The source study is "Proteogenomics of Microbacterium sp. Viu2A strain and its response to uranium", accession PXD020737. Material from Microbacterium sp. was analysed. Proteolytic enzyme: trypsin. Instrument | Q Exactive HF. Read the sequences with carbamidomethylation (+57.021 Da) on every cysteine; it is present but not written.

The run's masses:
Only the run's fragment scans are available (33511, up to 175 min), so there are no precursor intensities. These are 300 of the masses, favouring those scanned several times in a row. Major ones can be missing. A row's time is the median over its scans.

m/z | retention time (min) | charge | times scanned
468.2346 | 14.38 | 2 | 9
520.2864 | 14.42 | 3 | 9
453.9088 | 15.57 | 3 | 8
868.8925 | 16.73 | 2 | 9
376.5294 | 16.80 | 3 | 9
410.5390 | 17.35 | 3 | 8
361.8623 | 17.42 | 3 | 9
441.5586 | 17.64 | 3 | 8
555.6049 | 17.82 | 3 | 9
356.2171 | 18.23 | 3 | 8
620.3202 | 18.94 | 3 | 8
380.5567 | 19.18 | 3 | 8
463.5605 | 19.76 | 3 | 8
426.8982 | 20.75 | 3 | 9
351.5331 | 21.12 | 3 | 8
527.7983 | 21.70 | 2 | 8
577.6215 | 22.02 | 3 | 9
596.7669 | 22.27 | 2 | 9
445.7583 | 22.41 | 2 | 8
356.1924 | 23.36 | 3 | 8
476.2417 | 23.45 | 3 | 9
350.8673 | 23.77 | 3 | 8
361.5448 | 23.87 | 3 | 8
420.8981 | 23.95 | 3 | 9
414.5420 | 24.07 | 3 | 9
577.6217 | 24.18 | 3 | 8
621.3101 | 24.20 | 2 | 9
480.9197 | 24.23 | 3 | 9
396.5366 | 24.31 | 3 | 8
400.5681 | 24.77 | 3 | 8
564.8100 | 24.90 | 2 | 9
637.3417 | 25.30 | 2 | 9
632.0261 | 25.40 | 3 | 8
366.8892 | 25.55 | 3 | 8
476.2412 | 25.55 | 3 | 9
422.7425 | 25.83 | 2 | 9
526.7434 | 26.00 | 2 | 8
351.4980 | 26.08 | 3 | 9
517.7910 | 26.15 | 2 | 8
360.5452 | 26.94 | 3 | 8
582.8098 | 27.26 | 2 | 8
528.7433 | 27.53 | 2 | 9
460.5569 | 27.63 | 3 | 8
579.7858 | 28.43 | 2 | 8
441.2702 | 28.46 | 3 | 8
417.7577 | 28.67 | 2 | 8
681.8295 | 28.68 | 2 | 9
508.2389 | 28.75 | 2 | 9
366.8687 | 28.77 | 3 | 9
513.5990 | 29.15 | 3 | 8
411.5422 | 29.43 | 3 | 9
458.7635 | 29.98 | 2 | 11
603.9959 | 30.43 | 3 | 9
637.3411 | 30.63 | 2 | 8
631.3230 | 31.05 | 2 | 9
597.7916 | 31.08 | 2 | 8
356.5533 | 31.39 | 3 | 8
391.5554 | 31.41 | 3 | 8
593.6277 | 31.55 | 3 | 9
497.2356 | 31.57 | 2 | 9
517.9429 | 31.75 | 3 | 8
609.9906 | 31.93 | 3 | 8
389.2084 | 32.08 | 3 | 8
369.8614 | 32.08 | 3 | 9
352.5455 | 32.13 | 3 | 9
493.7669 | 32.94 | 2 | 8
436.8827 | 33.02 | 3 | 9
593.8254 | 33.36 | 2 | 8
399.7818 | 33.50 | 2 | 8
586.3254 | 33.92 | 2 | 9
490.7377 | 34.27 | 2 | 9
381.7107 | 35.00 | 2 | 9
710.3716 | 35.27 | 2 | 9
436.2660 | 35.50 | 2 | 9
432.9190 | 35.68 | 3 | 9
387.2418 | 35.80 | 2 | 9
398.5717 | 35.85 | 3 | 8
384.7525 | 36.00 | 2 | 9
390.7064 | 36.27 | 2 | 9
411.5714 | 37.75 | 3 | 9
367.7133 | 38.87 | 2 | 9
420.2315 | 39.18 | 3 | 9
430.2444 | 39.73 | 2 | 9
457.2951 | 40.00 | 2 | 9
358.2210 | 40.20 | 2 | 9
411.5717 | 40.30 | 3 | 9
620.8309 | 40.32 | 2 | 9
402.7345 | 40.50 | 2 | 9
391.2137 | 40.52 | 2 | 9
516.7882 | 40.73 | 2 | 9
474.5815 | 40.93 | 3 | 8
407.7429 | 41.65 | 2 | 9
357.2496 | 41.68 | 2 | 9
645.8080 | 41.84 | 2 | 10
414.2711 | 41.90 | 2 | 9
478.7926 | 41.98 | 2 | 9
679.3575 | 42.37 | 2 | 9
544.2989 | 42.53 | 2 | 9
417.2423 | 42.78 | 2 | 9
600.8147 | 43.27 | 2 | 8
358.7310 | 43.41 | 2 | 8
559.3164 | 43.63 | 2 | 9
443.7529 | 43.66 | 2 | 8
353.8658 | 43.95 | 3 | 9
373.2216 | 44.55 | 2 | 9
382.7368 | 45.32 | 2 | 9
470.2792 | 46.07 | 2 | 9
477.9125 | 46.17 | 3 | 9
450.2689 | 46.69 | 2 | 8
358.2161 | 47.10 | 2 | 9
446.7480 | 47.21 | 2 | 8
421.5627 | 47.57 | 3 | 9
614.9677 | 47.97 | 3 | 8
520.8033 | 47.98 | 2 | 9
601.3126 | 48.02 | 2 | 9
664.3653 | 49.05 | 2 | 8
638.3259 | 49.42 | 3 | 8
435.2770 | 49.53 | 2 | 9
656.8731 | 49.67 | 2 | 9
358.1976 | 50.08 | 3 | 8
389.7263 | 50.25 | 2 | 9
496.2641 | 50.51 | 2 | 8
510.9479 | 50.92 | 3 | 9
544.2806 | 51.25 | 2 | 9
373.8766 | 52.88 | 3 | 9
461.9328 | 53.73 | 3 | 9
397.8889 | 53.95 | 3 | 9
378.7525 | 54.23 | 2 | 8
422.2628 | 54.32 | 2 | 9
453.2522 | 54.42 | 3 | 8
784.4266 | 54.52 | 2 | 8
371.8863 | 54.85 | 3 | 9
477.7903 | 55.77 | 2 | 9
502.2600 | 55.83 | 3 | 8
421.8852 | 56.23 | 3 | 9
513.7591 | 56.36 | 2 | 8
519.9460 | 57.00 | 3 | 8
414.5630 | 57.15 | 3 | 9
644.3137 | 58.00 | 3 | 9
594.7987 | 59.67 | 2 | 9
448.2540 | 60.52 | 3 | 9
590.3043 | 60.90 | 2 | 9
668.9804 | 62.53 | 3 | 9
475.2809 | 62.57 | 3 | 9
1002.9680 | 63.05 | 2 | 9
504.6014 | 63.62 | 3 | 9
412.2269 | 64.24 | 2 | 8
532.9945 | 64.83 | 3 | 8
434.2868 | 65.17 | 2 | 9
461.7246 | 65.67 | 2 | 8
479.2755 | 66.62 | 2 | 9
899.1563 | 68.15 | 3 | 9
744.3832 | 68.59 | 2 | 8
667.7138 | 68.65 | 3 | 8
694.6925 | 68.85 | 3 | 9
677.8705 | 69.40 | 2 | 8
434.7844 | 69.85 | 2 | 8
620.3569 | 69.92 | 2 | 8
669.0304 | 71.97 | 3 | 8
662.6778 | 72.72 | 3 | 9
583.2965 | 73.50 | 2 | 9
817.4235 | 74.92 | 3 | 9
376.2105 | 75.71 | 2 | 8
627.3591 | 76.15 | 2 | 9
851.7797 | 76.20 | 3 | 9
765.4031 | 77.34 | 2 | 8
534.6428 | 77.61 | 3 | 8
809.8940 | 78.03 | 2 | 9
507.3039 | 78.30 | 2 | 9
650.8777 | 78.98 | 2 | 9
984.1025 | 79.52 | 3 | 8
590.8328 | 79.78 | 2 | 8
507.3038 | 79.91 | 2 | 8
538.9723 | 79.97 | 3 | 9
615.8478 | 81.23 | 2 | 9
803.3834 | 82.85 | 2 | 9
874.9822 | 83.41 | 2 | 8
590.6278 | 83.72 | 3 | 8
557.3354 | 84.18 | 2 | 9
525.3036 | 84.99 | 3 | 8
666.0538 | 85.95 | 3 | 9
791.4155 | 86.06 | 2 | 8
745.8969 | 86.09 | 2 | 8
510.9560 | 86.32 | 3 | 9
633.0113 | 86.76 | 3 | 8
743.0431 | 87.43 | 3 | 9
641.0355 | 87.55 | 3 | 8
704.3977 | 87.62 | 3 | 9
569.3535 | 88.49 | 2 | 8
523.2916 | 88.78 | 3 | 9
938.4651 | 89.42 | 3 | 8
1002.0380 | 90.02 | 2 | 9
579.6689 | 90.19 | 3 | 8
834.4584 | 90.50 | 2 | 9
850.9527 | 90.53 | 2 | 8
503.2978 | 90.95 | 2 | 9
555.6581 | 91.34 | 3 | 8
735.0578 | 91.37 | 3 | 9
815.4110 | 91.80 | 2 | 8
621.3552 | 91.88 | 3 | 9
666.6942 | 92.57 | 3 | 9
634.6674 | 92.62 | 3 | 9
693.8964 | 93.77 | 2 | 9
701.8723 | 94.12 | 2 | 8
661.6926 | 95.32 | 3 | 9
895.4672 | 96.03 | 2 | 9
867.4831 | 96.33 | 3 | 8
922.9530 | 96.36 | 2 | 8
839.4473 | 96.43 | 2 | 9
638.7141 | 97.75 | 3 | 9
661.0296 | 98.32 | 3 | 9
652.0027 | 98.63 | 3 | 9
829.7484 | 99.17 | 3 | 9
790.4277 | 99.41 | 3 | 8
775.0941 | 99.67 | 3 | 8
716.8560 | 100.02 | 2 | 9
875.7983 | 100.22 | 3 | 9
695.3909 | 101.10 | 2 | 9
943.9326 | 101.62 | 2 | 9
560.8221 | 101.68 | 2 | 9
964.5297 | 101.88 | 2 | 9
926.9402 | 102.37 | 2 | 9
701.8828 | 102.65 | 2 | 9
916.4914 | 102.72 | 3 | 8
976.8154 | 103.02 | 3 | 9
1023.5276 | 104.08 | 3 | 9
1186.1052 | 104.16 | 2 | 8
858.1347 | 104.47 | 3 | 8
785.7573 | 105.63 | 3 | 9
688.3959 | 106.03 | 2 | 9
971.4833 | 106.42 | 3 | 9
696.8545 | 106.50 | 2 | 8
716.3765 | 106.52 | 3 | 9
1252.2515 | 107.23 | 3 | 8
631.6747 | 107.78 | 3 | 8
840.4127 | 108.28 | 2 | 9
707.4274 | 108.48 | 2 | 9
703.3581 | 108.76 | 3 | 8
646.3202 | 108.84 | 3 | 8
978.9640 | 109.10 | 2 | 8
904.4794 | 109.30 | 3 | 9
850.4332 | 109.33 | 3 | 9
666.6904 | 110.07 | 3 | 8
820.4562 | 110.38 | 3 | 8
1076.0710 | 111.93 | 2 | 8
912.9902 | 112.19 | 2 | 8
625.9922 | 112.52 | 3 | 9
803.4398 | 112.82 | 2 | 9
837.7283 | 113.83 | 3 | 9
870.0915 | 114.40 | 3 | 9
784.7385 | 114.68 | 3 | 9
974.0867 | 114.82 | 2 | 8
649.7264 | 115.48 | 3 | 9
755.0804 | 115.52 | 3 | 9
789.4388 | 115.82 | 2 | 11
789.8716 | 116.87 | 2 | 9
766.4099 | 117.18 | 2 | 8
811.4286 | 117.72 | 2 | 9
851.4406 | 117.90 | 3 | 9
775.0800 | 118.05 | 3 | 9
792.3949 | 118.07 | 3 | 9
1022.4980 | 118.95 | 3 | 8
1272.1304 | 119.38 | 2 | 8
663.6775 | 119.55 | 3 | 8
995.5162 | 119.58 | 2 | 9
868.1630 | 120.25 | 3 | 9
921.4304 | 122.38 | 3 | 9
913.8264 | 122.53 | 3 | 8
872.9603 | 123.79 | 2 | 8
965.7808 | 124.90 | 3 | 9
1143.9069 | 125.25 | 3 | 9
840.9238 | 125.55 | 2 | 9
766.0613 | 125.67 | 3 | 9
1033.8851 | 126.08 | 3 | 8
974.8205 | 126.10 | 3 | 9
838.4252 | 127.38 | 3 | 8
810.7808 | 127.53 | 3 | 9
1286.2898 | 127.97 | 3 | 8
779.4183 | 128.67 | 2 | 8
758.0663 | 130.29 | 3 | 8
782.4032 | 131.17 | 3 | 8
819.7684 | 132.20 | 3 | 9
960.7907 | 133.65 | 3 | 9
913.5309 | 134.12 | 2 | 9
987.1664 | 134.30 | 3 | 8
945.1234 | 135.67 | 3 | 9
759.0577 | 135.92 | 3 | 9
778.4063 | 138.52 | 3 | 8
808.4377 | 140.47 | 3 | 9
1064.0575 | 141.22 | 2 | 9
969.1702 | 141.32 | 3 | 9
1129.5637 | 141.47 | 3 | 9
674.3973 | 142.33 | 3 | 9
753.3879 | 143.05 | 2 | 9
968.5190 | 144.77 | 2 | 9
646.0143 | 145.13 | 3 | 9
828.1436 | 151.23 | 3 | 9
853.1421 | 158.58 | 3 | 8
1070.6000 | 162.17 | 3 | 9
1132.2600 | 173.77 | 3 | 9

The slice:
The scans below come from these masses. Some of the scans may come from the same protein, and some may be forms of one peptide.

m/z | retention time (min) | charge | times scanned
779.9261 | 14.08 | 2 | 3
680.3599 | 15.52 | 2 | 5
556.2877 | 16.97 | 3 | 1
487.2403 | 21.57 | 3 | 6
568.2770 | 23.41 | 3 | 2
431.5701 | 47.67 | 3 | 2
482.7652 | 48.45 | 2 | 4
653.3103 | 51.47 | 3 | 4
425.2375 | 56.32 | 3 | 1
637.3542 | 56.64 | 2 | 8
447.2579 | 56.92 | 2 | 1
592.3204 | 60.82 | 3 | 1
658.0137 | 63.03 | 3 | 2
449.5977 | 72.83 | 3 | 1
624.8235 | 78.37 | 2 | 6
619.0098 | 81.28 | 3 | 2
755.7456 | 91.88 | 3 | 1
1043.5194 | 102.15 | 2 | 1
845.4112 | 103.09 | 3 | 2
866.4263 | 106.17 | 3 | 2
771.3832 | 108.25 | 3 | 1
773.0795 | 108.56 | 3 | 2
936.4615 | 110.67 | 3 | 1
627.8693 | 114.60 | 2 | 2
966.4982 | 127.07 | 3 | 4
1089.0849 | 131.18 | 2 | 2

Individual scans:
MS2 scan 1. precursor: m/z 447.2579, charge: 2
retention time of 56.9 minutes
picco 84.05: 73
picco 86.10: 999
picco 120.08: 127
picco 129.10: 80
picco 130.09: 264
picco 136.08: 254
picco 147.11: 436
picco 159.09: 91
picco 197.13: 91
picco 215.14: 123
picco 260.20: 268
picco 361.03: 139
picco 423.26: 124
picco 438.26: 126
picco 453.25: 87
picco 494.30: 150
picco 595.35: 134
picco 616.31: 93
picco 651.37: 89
Assigned peaks: {"84.05": "imm Q-17", "86.10": "imm L/I", "129.10": "y1-18", "130.09": "y1-17", "136.08": "imm Y", "147.11": "y1", "197.13": "internal LT-18", "215.14": "internal LT", "260.20": "y2", "423.26": "y3", "438.26": "precursor-18^2", "453.25": "b5-18", "494.30": "y4", "595.35": "y5", "616.31": "b6-18"}
ID: QGLTAYLK
Confidence: 0.99
Other possibilities: n/a
From: Aldehyde dehydrogenase family protein (NMQ05_07535, A0ACD4BA85, Microbacterium maritypicum)

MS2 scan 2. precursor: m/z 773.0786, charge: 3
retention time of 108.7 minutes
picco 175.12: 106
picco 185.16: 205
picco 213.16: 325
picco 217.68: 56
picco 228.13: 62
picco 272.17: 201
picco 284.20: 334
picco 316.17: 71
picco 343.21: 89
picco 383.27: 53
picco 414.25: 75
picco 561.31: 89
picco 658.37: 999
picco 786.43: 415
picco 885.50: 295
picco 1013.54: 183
Assigned peaks: {"175.12": "y1", "185.16": "a2", "213.16": "b2", "228.13": "internal QV", "272.17": "y2", "284.20": "b3", "316.17": "internal PFA", "343.21": "y3", "383.27": "b4", "414.25": "y4", "561.31": "y5", "658.37": "y6", "786.43": "y7", "885.50": "y8", "1013.54": "y9"}
ID: IVAVGLDYADSSLQVQPFAAPR
Confidence: 0.99
Other possibilities: n/a
From: DUF3710 domain-containing protein (F6W70_08860, A0AAD3X549, Microbacterium maritypicum)

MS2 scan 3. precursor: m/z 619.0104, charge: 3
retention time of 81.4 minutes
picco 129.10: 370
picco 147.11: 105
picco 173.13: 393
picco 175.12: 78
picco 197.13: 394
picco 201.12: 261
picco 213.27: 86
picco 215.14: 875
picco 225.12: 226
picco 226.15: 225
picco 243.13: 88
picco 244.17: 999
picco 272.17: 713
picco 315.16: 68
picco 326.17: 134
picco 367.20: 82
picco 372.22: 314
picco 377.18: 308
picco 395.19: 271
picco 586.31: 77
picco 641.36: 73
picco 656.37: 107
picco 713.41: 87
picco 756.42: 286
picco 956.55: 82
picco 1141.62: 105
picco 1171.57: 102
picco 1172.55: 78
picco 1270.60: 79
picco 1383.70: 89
Assigned peaks: {"129.10": "y1-18", "147.11": "y1", "173.13": "internal SL-28", "201.12": "internal SL", "215.14": "a2", "225.12": "b2-18", "226.15": "y2-18", "243.13": "b2", "244.17": "y2", "326.17": "b3-18", "372.22": "y4", "586.31": "y6", "656.37": "y14^2", "756.42": "y8", "1141.62": "y12"}
ID: ELTSLGLGEAKAVVDGAPK
Confidence: 0.90
Other possibilities: n/a
From: 50S ribosomal protein L7/L12 (rplL, A0ACD4B4M9, Microbacterium maritypicum)

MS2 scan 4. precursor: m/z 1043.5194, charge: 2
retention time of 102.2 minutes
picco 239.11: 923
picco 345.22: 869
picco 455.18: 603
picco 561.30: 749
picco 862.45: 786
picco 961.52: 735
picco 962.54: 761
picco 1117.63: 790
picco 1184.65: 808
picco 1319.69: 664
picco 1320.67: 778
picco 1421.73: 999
Assigned peaks: {"345.22": "y3", "561.30": "y5", "862.45": "y8", "961.52": "y9", "1117.63": "y11", "1319.69": "y13"}
ID: LSSSSGFTDSGVVSTITDLGR
Confidence: 0.90
Other possibilities: n/a
From: Beta-lactamase family protein (F6W70_00545, A0AAD3X2K9, Microbacterium maritypicum)

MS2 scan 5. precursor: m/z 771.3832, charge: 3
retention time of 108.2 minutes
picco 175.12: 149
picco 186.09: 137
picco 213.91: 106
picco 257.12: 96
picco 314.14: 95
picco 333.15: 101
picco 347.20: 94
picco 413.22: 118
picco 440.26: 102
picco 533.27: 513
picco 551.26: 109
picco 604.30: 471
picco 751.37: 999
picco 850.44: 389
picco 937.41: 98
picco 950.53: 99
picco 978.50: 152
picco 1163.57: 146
Assigned peaks: {"175.12": "y1", "186.09": "internal NA", "257.12": "internal QQ", "314.14": "internal GQQ", "333.15": "internal AFN", "347.20": "y3", "413.22": "internal VGQQ", "533.27": "y5", "551.26": "b5", "604.30": "y6", "751.37": "y7", "850.44": "y8", "937.41": "b9", "978.50": "y9", "1163.57": "y11"}
ID: FAFNAVDDGLVGQQVFAGEATR
Confidence: 0.90
Other possibilities: n/a
From: 1,4-dihydroxy-2-naphthoyl-CoA synthase (NMQ05_03820, A0ACD4B834, Microbacterium maritypicum)

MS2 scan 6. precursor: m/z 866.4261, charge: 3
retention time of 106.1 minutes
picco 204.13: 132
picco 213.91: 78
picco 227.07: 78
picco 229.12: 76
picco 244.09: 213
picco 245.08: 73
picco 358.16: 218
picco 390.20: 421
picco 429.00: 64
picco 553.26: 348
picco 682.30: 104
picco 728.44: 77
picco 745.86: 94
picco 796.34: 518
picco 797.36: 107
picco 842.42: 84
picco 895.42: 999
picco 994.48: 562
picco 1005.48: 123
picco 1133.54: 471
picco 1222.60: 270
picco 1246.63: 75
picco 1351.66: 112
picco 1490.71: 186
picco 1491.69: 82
Assigned peaks: {"204.13": "y2", "227.07": "internal DE-18", "229.12": "internal LD", "244.09": "internal NE", "245.08": "internal DE", "358.16": "internal LED", "390.20": "y4", "553.26": "y5", "682.30": "y6", "745.86": "b13^2", "796.34": "y7", "842.42": "b7", "895.42": "y8", "994.48": "y9", "1005.48": "b8", "1133.54": "b10", "1222.60": "y11", "1246.63": "b11", "1351.66": "y12", "1490.71": "b13"}
ID: IKLDDEQYGALEDLVVNEYGEGK
Confidence: 0.99
Other possibilities: n/a
From: Glycine betaine ABC transporter substrate-binding protein (F6W70_16165, A0AAD3WZC9, Microbacterium maritypicum)

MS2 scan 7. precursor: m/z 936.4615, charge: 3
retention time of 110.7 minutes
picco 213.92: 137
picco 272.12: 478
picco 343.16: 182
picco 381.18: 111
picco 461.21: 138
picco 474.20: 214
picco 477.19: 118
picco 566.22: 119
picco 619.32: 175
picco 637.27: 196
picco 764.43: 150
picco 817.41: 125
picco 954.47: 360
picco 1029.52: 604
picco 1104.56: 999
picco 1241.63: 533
Assigned peaks: {"272.12": "b3", "343.16": "b4", "474.20": "b5", "637.27": "b6", "764.43": "y6", "1029.52": "y18^2", "1104.56": "y9", "1241.63": "y10"}
ID: AAEAMYIPYSEGLGIHPQDSLFLER
Confidence: 0.90
Other possibilities: n/a
From: Kojibiose phosphorylase (MLI01_04840, A0A4Y4B456, Microbacterium maritypicum)

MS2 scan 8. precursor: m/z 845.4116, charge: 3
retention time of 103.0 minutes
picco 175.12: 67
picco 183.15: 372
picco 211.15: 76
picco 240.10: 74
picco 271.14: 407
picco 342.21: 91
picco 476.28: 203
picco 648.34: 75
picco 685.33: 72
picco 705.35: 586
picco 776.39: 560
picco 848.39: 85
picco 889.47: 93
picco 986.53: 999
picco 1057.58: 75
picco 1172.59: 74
Assigned peaks: {"175.12": "y1", "183.15": "internal PL-28", "211.15": "internal PL", "271.14": "b3", "476.28": "y4", "648.34": "y6", "685.33": "b6", "705.35": "y7", "776.39": "y8", "848.39": "b7", "889.47": "y9", "986.53": "y10", "1057.58": "y11", "1172.59": "y12"}
ID: AAQVWEYVEQGTDAPLAGGDLSTR
Confidence: 0.99
Other possibilities: n/a
From: Glycerol-3-phosphate dehydrogenase/oxidase (F6W70_07620, A0AAD3X6D5, Microbacterium maritypicum)

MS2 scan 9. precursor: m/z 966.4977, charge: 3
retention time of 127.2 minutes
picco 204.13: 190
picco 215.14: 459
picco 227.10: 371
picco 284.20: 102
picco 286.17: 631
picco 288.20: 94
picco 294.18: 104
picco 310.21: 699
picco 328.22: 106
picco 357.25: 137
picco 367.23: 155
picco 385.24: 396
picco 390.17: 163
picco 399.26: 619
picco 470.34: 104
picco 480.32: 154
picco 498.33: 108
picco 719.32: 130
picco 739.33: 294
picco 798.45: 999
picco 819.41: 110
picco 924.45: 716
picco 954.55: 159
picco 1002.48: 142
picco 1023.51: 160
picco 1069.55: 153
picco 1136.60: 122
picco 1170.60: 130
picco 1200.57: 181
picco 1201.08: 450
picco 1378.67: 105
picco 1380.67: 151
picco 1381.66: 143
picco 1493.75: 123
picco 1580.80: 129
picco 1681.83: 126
Assigned peaks: {"204.13": "y2", "215.14": "b2", "227.10": "internal PE", "284.20": "internal LAV", "286.17": "internal TLA", "310.21": "b3-18", "328.22": "b3", "385.24": "internal TLAV", "390.17": "internal PEY", "399.26": "b4", "470.34": "a5", "480.32": "b5-18", "498.33": "b5", "739.33": "y7", "924.45": "y9", "1023.51": "y10", "1136.60": "y11", "1200.57": "y22^2", "1201.08": "y22^2+i", "1380.67": "y13", "1493.75": "y14", "1580.80": "y15", "1681.83": "y16"}
ID: LTLAVPEYSELTSIEDLVGKGSEFDGK
Confidence: 0.99
Other possibilities: n/a
From: Glycine betaine ABC transporter substrate-binding protein (F6W70_16165, A0AAD3WZC9, Microbacterium maritypicum)

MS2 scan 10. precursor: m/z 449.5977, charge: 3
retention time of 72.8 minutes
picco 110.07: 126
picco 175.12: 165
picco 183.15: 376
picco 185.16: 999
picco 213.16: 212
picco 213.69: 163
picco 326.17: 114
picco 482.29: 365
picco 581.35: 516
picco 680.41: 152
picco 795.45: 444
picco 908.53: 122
Assigned peaks: {"110.07": "imm H", "175.12": "y1", "185.16": "a2", "213.16": "b2", "326.17": "internal VEP", "482.29": "y4", "581.35": "y5", "680.41": "y6", "795.45": "y7", "908.53": "y8"}
ID: LVEPIDVVAHVR
Confidence: 0.99
Other possibilities: n/a
From: Octanoyltransferase (lipB, A0AAJ5SGS6, Microbacterium maritypicum)

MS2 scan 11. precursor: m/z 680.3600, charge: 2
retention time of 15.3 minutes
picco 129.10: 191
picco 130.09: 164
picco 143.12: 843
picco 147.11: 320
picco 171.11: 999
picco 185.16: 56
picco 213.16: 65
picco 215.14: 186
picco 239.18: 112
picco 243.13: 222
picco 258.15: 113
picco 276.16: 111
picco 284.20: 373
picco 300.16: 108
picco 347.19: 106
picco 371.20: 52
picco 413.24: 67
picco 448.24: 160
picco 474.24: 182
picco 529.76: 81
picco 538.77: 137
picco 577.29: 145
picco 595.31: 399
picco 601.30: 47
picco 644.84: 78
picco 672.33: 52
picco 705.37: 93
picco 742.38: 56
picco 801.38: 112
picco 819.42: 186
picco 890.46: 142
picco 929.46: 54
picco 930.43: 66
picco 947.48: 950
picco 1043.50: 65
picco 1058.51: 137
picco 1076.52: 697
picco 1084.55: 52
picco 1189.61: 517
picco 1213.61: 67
Assigned peaks: {"129.10": "y1-18", "130.09": "y1-17", "143.12": "a2", "147.11": "y1", "171.11": "b2", "185.16": "internal VL-28", "213.16": "internal VL", "215.14": "internal LE-28", "243.13": "internal LE", "258.15": "y2-18", "276.16": "y2", "284.20": "b3", "300.16": "internal LEG", "347.19": "y3", "413.24": "b4", "448.24": "y4", "474.24": "y9^2", "529.76": "y10-18^2", "538.77": "y10^2", "577.29": "y5", "595.31": "y11^2", "644.84": "y12^2", "705.37": "y6", "819.42": "y7", "890.46": "y8", "929.46": "y9-18", "947.48": "y9", "1058.51": "y10-18", "1076.52": "y10", "1189.61": "y11", "1213.61": "b12"}
ID: AVLEGANKETAEK
Confidence: 0.99
Other possibilities: n/a
From: 50S ribosomal protein L7/L12 (rplL, A0ACD4B4M9, Microbacterium maritypicum)

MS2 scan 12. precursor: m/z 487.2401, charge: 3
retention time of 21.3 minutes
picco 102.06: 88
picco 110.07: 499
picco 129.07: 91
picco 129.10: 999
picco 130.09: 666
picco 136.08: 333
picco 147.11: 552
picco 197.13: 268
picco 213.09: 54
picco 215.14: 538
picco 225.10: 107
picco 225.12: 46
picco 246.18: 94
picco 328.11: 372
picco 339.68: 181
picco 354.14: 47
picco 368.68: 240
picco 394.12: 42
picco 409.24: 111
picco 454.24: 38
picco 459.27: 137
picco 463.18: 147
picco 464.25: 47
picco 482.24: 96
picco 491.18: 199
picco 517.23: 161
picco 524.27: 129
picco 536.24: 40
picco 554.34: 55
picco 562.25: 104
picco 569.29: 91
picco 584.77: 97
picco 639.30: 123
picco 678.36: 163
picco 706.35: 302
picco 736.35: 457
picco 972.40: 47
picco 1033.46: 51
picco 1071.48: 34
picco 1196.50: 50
Assigned peaks: {"102.06": "a1", "110.07": "imm H", "129.10": "y1-18", "130.09": "y1-17", "136.08": "imm Y", "147.11": "y1", "213.09": "internal PD", "215.14": "a2", "225.10": "internal SH", "225.12": "b2-18", "246.18": "y2", "328.11": "internal PDD", "354.14": "internal ESH", "368.68": "y6^2", "394.12": "internal DDY", "409.24": "y3", "491.18": "internal PDDY", "517.23": "b9-18^2", "524.27": "y4", "536.24": "y9-18^2", "569.29": "b5-18", "639.30": "y5", "706.35": "b6-18", "736.35": "y6", "1033.46": "b9-18", "1071.48": "y9-18"}
ID: EIKESHPDDYVK
Confidence: 0.99
Other possibilities: n/a
From: Kojibiose phosphorylase (MLI01_04840, A0A4Y4B456, Microbacterium maritypicum)

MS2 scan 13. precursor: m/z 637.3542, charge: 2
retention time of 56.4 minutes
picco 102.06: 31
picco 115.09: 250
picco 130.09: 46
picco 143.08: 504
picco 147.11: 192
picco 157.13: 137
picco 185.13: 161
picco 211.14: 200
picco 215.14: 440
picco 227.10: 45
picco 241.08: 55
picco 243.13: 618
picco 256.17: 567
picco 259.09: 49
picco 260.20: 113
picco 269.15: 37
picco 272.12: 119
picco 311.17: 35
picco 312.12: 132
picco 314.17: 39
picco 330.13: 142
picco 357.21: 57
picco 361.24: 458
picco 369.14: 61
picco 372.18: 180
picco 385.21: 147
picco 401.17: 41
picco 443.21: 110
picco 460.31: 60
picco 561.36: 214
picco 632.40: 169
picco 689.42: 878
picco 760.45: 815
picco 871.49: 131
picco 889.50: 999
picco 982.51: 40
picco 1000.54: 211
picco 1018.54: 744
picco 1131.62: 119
Assigned peaks: {"102.06": "imm E", "115.09": "a2", "130.09": "y1-17", "143.08": "b2", "147.11": "y1", "157.13": "internal AL-28", "185.13": "internal AL", "215.14": "internal TL", "241.08": "internal EE-18", "243.13": "internal LE", "256.17": "b3", "259.09": "internal EE", "260.20": "y2", "312.12": "internal EEA-18", "314.17": "internal ALE", "330.13": "internal EEA", "357.21": "a4", "361.24": "y3", "372.18": "internal LEE", "385.21": "b4", "443.21": "internal ALEE", "460.31": "y4", "561.36": "y5", "632.40": "y6", "689.42": "y7", "760.45": "y8", "871.49": "y9-18", "889.50": "y9", "1000.54": "y10-18", "1018.54": "y10", "1131.62": "y11"}
ID: AALEEAGATVTLK
Confidence: 0.99
Other possibilities: n/a
From: 50S ribosomal protein L7/L12 (rplL, A0ACD4B4M9, Microbacterium maritypicum)

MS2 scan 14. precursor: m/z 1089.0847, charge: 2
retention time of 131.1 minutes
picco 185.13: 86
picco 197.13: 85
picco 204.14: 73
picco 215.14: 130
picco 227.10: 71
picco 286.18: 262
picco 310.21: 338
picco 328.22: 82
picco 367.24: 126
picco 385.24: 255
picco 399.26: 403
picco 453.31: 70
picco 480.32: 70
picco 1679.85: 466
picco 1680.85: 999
Compared with scan 9, this peptide measures about 720.32 Da lighter. Shared peaks include that scan's b2, b3, b4 and y2.
Assigned peaks: {"185.13": "internal LA", "197.13": "b2-18", "204.14": "y2", "215.14": "b2", "227.10": "internal PE", "286.18": "y3-17", "310.21": "b3-18", "328.22": "b3", "385.24": "internal TLAV", "399.26": "b4", "480.32": "b5-18", "1679.85": "y15"}
ID: LTLAVPEYSELTSIEDLVGK
Confidence: 0.90
Other possibilities: n/a
From: Glycine betaine ABC transporter substrate-binding protein (F6W70_16165, A0AAD3WZC9, Microbacterium maritypicum)

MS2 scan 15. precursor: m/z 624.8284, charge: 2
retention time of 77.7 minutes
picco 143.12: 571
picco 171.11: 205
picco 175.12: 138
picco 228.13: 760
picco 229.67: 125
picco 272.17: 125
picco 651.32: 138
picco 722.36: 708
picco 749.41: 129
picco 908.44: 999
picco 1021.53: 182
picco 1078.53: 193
Assigned peaks: {"175.12": "y1", "228.13": "b3", "651.32": "y5", "722.36": "y6", "908.44": "y7", "1021.53": "y8"}
ID: AGVIWANTFNR
Confidence: 0.99
Other possibilities: n/a
From: Aldehyde dehydrogenase family protein (NMQ05_07535, A0ACD4BA85, Microbacterium maritypicum)

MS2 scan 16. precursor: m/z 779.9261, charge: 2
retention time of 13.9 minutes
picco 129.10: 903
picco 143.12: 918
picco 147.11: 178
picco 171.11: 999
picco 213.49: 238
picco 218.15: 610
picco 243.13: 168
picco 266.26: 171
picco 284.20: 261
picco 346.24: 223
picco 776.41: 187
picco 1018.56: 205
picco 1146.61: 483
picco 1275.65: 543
Compared with scan 11, the neutral mass is about 199.13 Da heavier. Shared peaks include that scan's b2, b3 and y1. Shifted by that mass: scan 11's y5 to 776.41 (y7 here), y7 to 1018.56 (y9 here), y9 to 1146.61 (y11 here), y10 to 1275.65 (y12 here).
Assigned peaks: {"129.10": "y1-18", "143.12": "a2", "147.11": "y1", "171.11": "b2", "218.15": "y2", "243.13": "internal LE", "284.20": "b3", "346.24": "y3", "776.41": "y7", "1018.56": "y9", "1146.61": "y11", "1275.65": "y12"}
ID: AVLEGANKETAEKAK
Confidence: 0.99
Other possibilities: n/a
From: 50S ribosomal protein L7/L12 (rplL, A0ACD4B4M9, Microbacterium maritypicum)

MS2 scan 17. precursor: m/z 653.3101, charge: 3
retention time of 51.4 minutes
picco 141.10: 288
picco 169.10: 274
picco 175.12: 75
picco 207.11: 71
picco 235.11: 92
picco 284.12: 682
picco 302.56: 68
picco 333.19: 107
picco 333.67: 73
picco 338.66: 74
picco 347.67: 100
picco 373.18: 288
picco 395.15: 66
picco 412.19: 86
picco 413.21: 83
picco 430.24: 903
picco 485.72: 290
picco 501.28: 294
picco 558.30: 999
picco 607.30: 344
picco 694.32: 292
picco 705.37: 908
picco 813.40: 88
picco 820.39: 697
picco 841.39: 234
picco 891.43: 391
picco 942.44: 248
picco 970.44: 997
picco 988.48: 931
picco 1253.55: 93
Assigned peaks: {"141.10": "internal PA-28", "169.10": "internal PA", "175.12": "y1", "207.11": "y4-17^2", "284.12": "internal PAD", "333.19": "y3", "338.66": "b6-18^2", "347.67": "b6^2", "373.18": "b3", "412.19": "b7-18^2", "413.21": "y4-17", "430.24": "y4", "485.72": "b8^2", "501.28": "y5", "558.30": "y6", "607.30": "b5", "694.32": "b6", "705.37": "y7", "813.40": "a7", "820.39": "y8", "841.39": "b7", "891.43": "y9", "942.44": "a8", "970.44": "b8", "988.48": "y10", "1253.55": "b11"}
ID: SERPHSFEPADFGAPTGR
Confidence: 0.99
Other possibilities: n/a
From: Fe-S cluster assembly protein SufD (sufD, A0A4Y4B7K7, Microbacterium maritypicum)

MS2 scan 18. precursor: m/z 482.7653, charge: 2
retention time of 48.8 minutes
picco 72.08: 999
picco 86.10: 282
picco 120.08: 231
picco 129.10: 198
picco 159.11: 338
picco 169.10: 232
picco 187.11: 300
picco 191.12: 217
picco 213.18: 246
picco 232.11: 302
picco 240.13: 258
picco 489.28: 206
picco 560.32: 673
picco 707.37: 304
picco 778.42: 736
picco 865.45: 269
Assigned peaks: {"72.08": "imm V", "86.10": "imm L/I", "120.08": "imm F", "159.11": "a2", "169.10": "b2-18", "187.11": "b2", "240.13": "b3-18", "489.28": "y4", "560.32": "y5", "707.37": "y6", "778.42": "y7", "865.45": "y8"}
ID: VSAFASLNR
Confidence: 0.99
Other possibilities: n/a
From: Chromosomal replication initiator protein DnaA (dnaA, A0ACD4B6B5, Microbacterium maritypicum)

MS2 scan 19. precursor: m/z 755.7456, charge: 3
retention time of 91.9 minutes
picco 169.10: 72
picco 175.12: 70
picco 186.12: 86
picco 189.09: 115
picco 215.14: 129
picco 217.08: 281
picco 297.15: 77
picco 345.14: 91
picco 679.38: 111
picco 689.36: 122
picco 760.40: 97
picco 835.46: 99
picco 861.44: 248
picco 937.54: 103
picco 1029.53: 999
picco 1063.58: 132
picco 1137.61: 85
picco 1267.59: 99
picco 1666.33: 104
Assigned peaks: {"169.10": "internal PA", "175.12": "y1", "186.12": "internal GK", "345.14": "internal AEGS", "689.36": "y7", "760.40": "y8", "861.44": "y9", "937.54": "b9", "1029.53": "y11", "1137.61": "b11"}
ID: EGPLGKELLAEVPATAAEGSGLR
Confidence: 0.90
Other possibilities: n/a
From: DUF3710 domain-containing protein (F6W70_08860, A0AAD3X549, Microbacterium maritypicum)

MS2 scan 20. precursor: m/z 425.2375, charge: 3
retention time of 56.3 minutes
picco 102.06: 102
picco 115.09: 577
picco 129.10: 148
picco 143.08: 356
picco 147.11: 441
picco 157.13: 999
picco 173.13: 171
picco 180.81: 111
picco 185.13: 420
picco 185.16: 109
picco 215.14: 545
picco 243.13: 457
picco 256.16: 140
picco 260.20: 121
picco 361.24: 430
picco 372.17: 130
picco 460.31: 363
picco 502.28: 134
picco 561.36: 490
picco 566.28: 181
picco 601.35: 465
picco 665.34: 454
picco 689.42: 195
Same neutral mass as scan 13, at another charge and at about the same time. Shared peaks include scan 13's b2, b3, y1, y2, y3, y4, y5 and y7.
Assigned peaks: {"102.06": "imm E", "115.09": "a2", "129.10": "y1-18", "143.08": "b2", "147.11": "y1", "157.13": "internal AL-28", "185.13": "internal AL", "215.14": "internal TL", "243.13": "internal LE", "256.16": "b3", "260.20": "y2", "361.24": "y3", "372.17": "internal LEE", "460.31": "y4", "561.36": "y5", "689.42": "y7"}
ID: AALEEAGATVTLK
Confidence: 0.99
Other possibilities: n/a
From: 50S ribosomal protein L7/L12 (rplL, A0ACD4B4M9, Microbacterium maritypicum)

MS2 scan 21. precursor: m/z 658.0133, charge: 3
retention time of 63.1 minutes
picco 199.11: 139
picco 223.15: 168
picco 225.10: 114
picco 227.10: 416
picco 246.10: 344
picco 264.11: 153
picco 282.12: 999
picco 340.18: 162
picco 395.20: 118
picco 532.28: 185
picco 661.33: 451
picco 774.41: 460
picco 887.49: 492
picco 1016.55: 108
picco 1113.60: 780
Assigned peaks: {"199.11": "internal PE-28", "225.10": "internal SH", "227.10": "internal PE", "264.11": "b3-18", "282.12": "b3", "340.18": "internal PEL", "395.20": "b4", "532.28": "y5", "661.33": "y6", "774.41": "y7", "887.49": "y8", "1113.60": "y10"}
ID: GSHIVLDHPELLEATQGR
Confidence: 0.90
Other possibilities: n/a
From: Glycerol-3-phosphate dehydrogenase/oxidase (F6W70_07620, A0AAD3X6D5, Microbacterium maritypicum)

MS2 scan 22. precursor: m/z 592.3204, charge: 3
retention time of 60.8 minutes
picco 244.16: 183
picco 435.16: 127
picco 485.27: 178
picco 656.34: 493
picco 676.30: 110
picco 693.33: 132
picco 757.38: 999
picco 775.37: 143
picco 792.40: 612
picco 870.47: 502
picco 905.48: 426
Assigned peaks: {"244.16": "y2", "435.16": "b4-17", "485.27": "y5", "656.34": "y7", "676.30": "b7-17", "693.33": "b7", "757.38": "y8", "775.37": "b8-17", "792.40": "b8", "870.47": "y9", "905.48": "b9"}
ID: QDAHIGAVLLTGNGPSPK
Confidence: 0.90
Other possibilities: n/a
From: 1,4-dihydroxy-2-naphthoyl-CoA synthase (NMQ05_03820, A0ACD4B834, Microbacterium maritypicum)

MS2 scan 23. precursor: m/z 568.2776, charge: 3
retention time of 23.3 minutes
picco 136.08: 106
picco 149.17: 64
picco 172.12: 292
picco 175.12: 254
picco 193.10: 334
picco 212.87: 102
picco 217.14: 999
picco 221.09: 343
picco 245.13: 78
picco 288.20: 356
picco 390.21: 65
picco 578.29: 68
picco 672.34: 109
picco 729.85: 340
Assigned peaks: {"175.12": "y1", "217.14": "a2", "245.13": "b2", "288.20": "y2", "578.29": "y10^2", "672.34": "y12^2", "729.85": "y13^2"}
ID: MIDSTHSSAERAEIR
Confidence: 0.90
Other possibilities: n/a
From: Glycerol-3-phosphate dehydrogenase/oxidase (F6W70_07620, A0AAD3X6D5, Microbacterium maritypicum)

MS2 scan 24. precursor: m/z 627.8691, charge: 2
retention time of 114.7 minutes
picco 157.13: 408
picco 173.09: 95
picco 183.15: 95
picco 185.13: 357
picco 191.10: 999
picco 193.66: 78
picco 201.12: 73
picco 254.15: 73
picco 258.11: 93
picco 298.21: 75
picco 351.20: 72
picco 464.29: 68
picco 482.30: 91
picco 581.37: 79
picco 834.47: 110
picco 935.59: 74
Assigned peaks: {"157.13": "a2", "173.09": "y2-18", "185.13": "b2", "191.10": "y2", "201.12": "internal VT", "298.21": "b3", "482.30": "internal PIGTL", "581.37": "internal PIGTLV", "834.47": "b9-18"}
ID: ALLGEPIGTLVTA
Confidence: 0.90
Other possibilities: n/a
From: UMP kinase (pyrH, A0ACD4B1L8, Microbacterium maritypicum)

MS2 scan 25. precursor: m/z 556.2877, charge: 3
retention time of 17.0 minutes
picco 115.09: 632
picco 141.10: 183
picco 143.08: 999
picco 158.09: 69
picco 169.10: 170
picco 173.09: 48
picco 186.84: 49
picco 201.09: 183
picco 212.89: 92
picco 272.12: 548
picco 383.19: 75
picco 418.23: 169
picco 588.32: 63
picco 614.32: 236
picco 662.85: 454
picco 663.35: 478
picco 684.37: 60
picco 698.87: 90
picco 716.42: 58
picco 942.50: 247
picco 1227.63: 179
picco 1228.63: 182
Assigned peaks: {"115.09": "a2", "141.10": "internal AP-28", "143.08": "b2", "158.09": "y1-17", "169.10": "internal AP", "173.09": "internal AE-28", "201.09": "internal AE", "272.12": "b3", "383.19": "internal PPST", "588.32": "y6", "614.32": "y12^2", "662.85": "y13^2", "663.35": "y13^2+i", "942.50": "y9", "1227.63": "y12", "1228.63": "y12+i"}
ID: AAEAPPSTPEKGTGPTR
Confidence: 0.90
Other possibilities: n/a
From: Phosphocarrier protein HPr (MLI01_12750, A0A4Y4B7J7, Microbacterium maritypicum)

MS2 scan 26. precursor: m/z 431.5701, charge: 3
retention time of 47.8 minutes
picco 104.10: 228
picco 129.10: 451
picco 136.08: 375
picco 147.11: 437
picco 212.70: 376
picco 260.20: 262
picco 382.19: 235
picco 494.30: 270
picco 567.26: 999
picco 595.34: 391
Against scan 1, the neutral mass is about 399.19 Da heavier. Recurring here: scan 1's y1, y2, y4 and y5.
Assigned peaks: {"129.10": "y1-18", "136.08": "imm Y", "147.11": "y1", "260.20": "y2", "382.19": "b4-18", "494.30": "y4", "567.26": "b6-18", "595.34": "y5"}
ID: EGGRQGLTAYLK
Confidence: 0.90
Other possibilities: n/a
From: Aldehyde dehydrogenase family protein (NMQ05_07535, A0ACD4BA85, Microbacterium maritypicum)

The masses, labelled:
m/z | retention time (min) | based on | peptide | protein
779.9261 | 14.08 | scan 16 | AVLEGANKETAEKAK | rplL
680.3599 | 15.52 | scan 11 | AVLEGANKETAEK | rplL
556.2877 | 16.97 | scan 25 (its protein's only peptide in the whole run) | AAEAPPSTPEKGTGPTR | Phosphocarrier protein HPr (A0A4Y4B7J7) (rests on one peptide)
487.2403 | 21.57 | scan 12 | EIKESHPDDYVK | Kojibiose phosphorylase (A0A4Y4B456)
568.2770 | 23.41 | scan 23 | MIDSTHSSAERAEIR | Glycerol-3-phosphate dehydrogenase/oxidase (A0AAD3X6D5)
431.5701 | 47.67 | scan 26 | EGGRQGLTAYLK | Aldehyde dehydrogenase family protein (A0ACD4BA85)
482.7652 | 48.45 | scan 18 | VSAFASLNR | dnaA
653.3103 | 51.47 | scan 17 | SERPHSFEPADFGAPTGR | sufD
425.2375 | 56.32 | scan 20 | AALEEAGATVTLK | rplL
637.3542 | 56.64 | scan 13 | AALEEAGATVTLK | rplL
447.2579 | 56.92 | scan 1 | QGLTAYLK | Aldehyde dehydrogenase family protein (A0ACD4BA85)
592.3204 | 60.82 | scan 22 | QDAHIGAVLLTGNGPSPK | 1,4-dihydroxy-2-naphthoyl-CoA synthase (A0ACD4B834)
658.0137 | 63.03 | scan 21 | GSHIVLDHPELLEATQGR | Glycerol-3-phosphate dehydrogenase/oxidase (A0AAD3X6D5)
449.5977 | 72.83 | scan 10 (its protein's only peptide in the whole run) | LVEPIDVVAHVR | lipB (rests on one peptide)
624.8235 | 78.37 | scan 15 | AGVIWANTFNR | Aldehyde dehydrogenase family protein (A0ACD4BA85)
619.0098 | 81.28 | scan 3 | ELTSLGLGEAKAVVDGAPK | rplL
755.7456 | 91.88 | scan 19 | EGPLGKELLAEVPATAAEGSGLR | DUF3710 domain-containing protein (A0AAD3X549)
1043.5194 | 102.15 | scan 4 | LSSSSGFTDSGVVSTITDLGR | Beta-lactamase family protein (A0AAD3X2K9)
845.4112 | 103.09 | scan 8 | AAQVWEYVEQGTDAPLAGGDLSTR | Glycerol-3-phosphate dehydrogenase/oxidase (A0AAD3X6D5)
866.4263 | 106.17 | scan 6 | IKLDDEQYGALEDLVVNEYGEGK | Glycine betaine ABC transporter substrate-binding protein (A0AAD3WZC9)
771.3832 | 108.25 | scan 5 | FAFNAVDDGLVGQQVFAGEATR | 1,4-dihydroxy-2-naphthoyl-CoA synthase (A0ACD4B834)
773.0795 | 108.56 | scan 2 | IVAVGLDYADSSLQVQPFAAPR | DUF3710 domain-containing protein (A0AAD3X549)
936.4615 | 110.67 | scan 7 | AAEAMYIPYSEGLGIHPQDSLFLER | Kojibiose phosphorylase (A0A4Y4B456)
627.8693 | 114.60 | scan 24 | ALLGEPIGTLVTA | pyrH
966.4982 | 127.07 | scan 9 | LTLAVPEYSELTSIEDLVGKGSEFDGK | Glycine betaine ABC transporter substrate-binding protein (A0AAD3WZC9)
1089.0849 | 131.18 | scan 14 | LTLAVPEYSELTSIEDLVGK | Glycine betaine ABC transporter substrate-binding protein (A0AAD3WZC9)

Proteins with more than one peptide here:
- Scans 1, 15 and 26: 3 peptides of Aldehyde dehydrogenase family protein (NMQ05_07535, A0ACD4BA85, Microbacterium maritypicum). These scans cover residues 437-447 and 465-476 of its 480 residues.
- Scans 2 and 19: 2 peptides of DUF3710 domain-containing protein (F6W70_08860, A0AAD3X549, Microbacterium maritypicum). These scans cover residues 60-81 and 108-130 of its 195 residues.
- Scans 3, 11, 13, 16 and 20: 4 peptides of 50S ribosomal protein L7/L12 (rplL, A0ACD4B4M9, Microbacterium maritypicum). These scans cover residues 81-127 of its 127 residues.
- Scans 5 and 22: 2 peptides of 1,4-dihydroxy-2-naphthoyl-CoA synthase (NMQ05_03820, A0ACD4B834, Microbacterium maritypicum). These scans cover residues 68-85 and 255-276 of its 306 residues.
- Scans 6, 9 and 14: 3 peptides of Glycine betaine ABC transporter substrate-binding protein (F6W70_16165, A0AAD3WZC9, Microbacterium maritypicum). These scans cover residues 126-152 and 257-279 of its 301 residues.
- Scans 7 and 12: 2 peptides of Kojibiose phosphorylase (MLI01_04840, A0A4Y4B456, Microbacterium maritypicum). These scans cover residues 537-548 and 566-590 of its 834 residues.
- Scans 8, 21 and 23: 3 peptides of Glycerol-3-phosphate dehydrogenase/oxidase (F6W70_07620, A0AAD3X6D5, Microbacterium maritypicum). These scans cover residues 1-15, 272-289 and 468-491 of its 569 residues.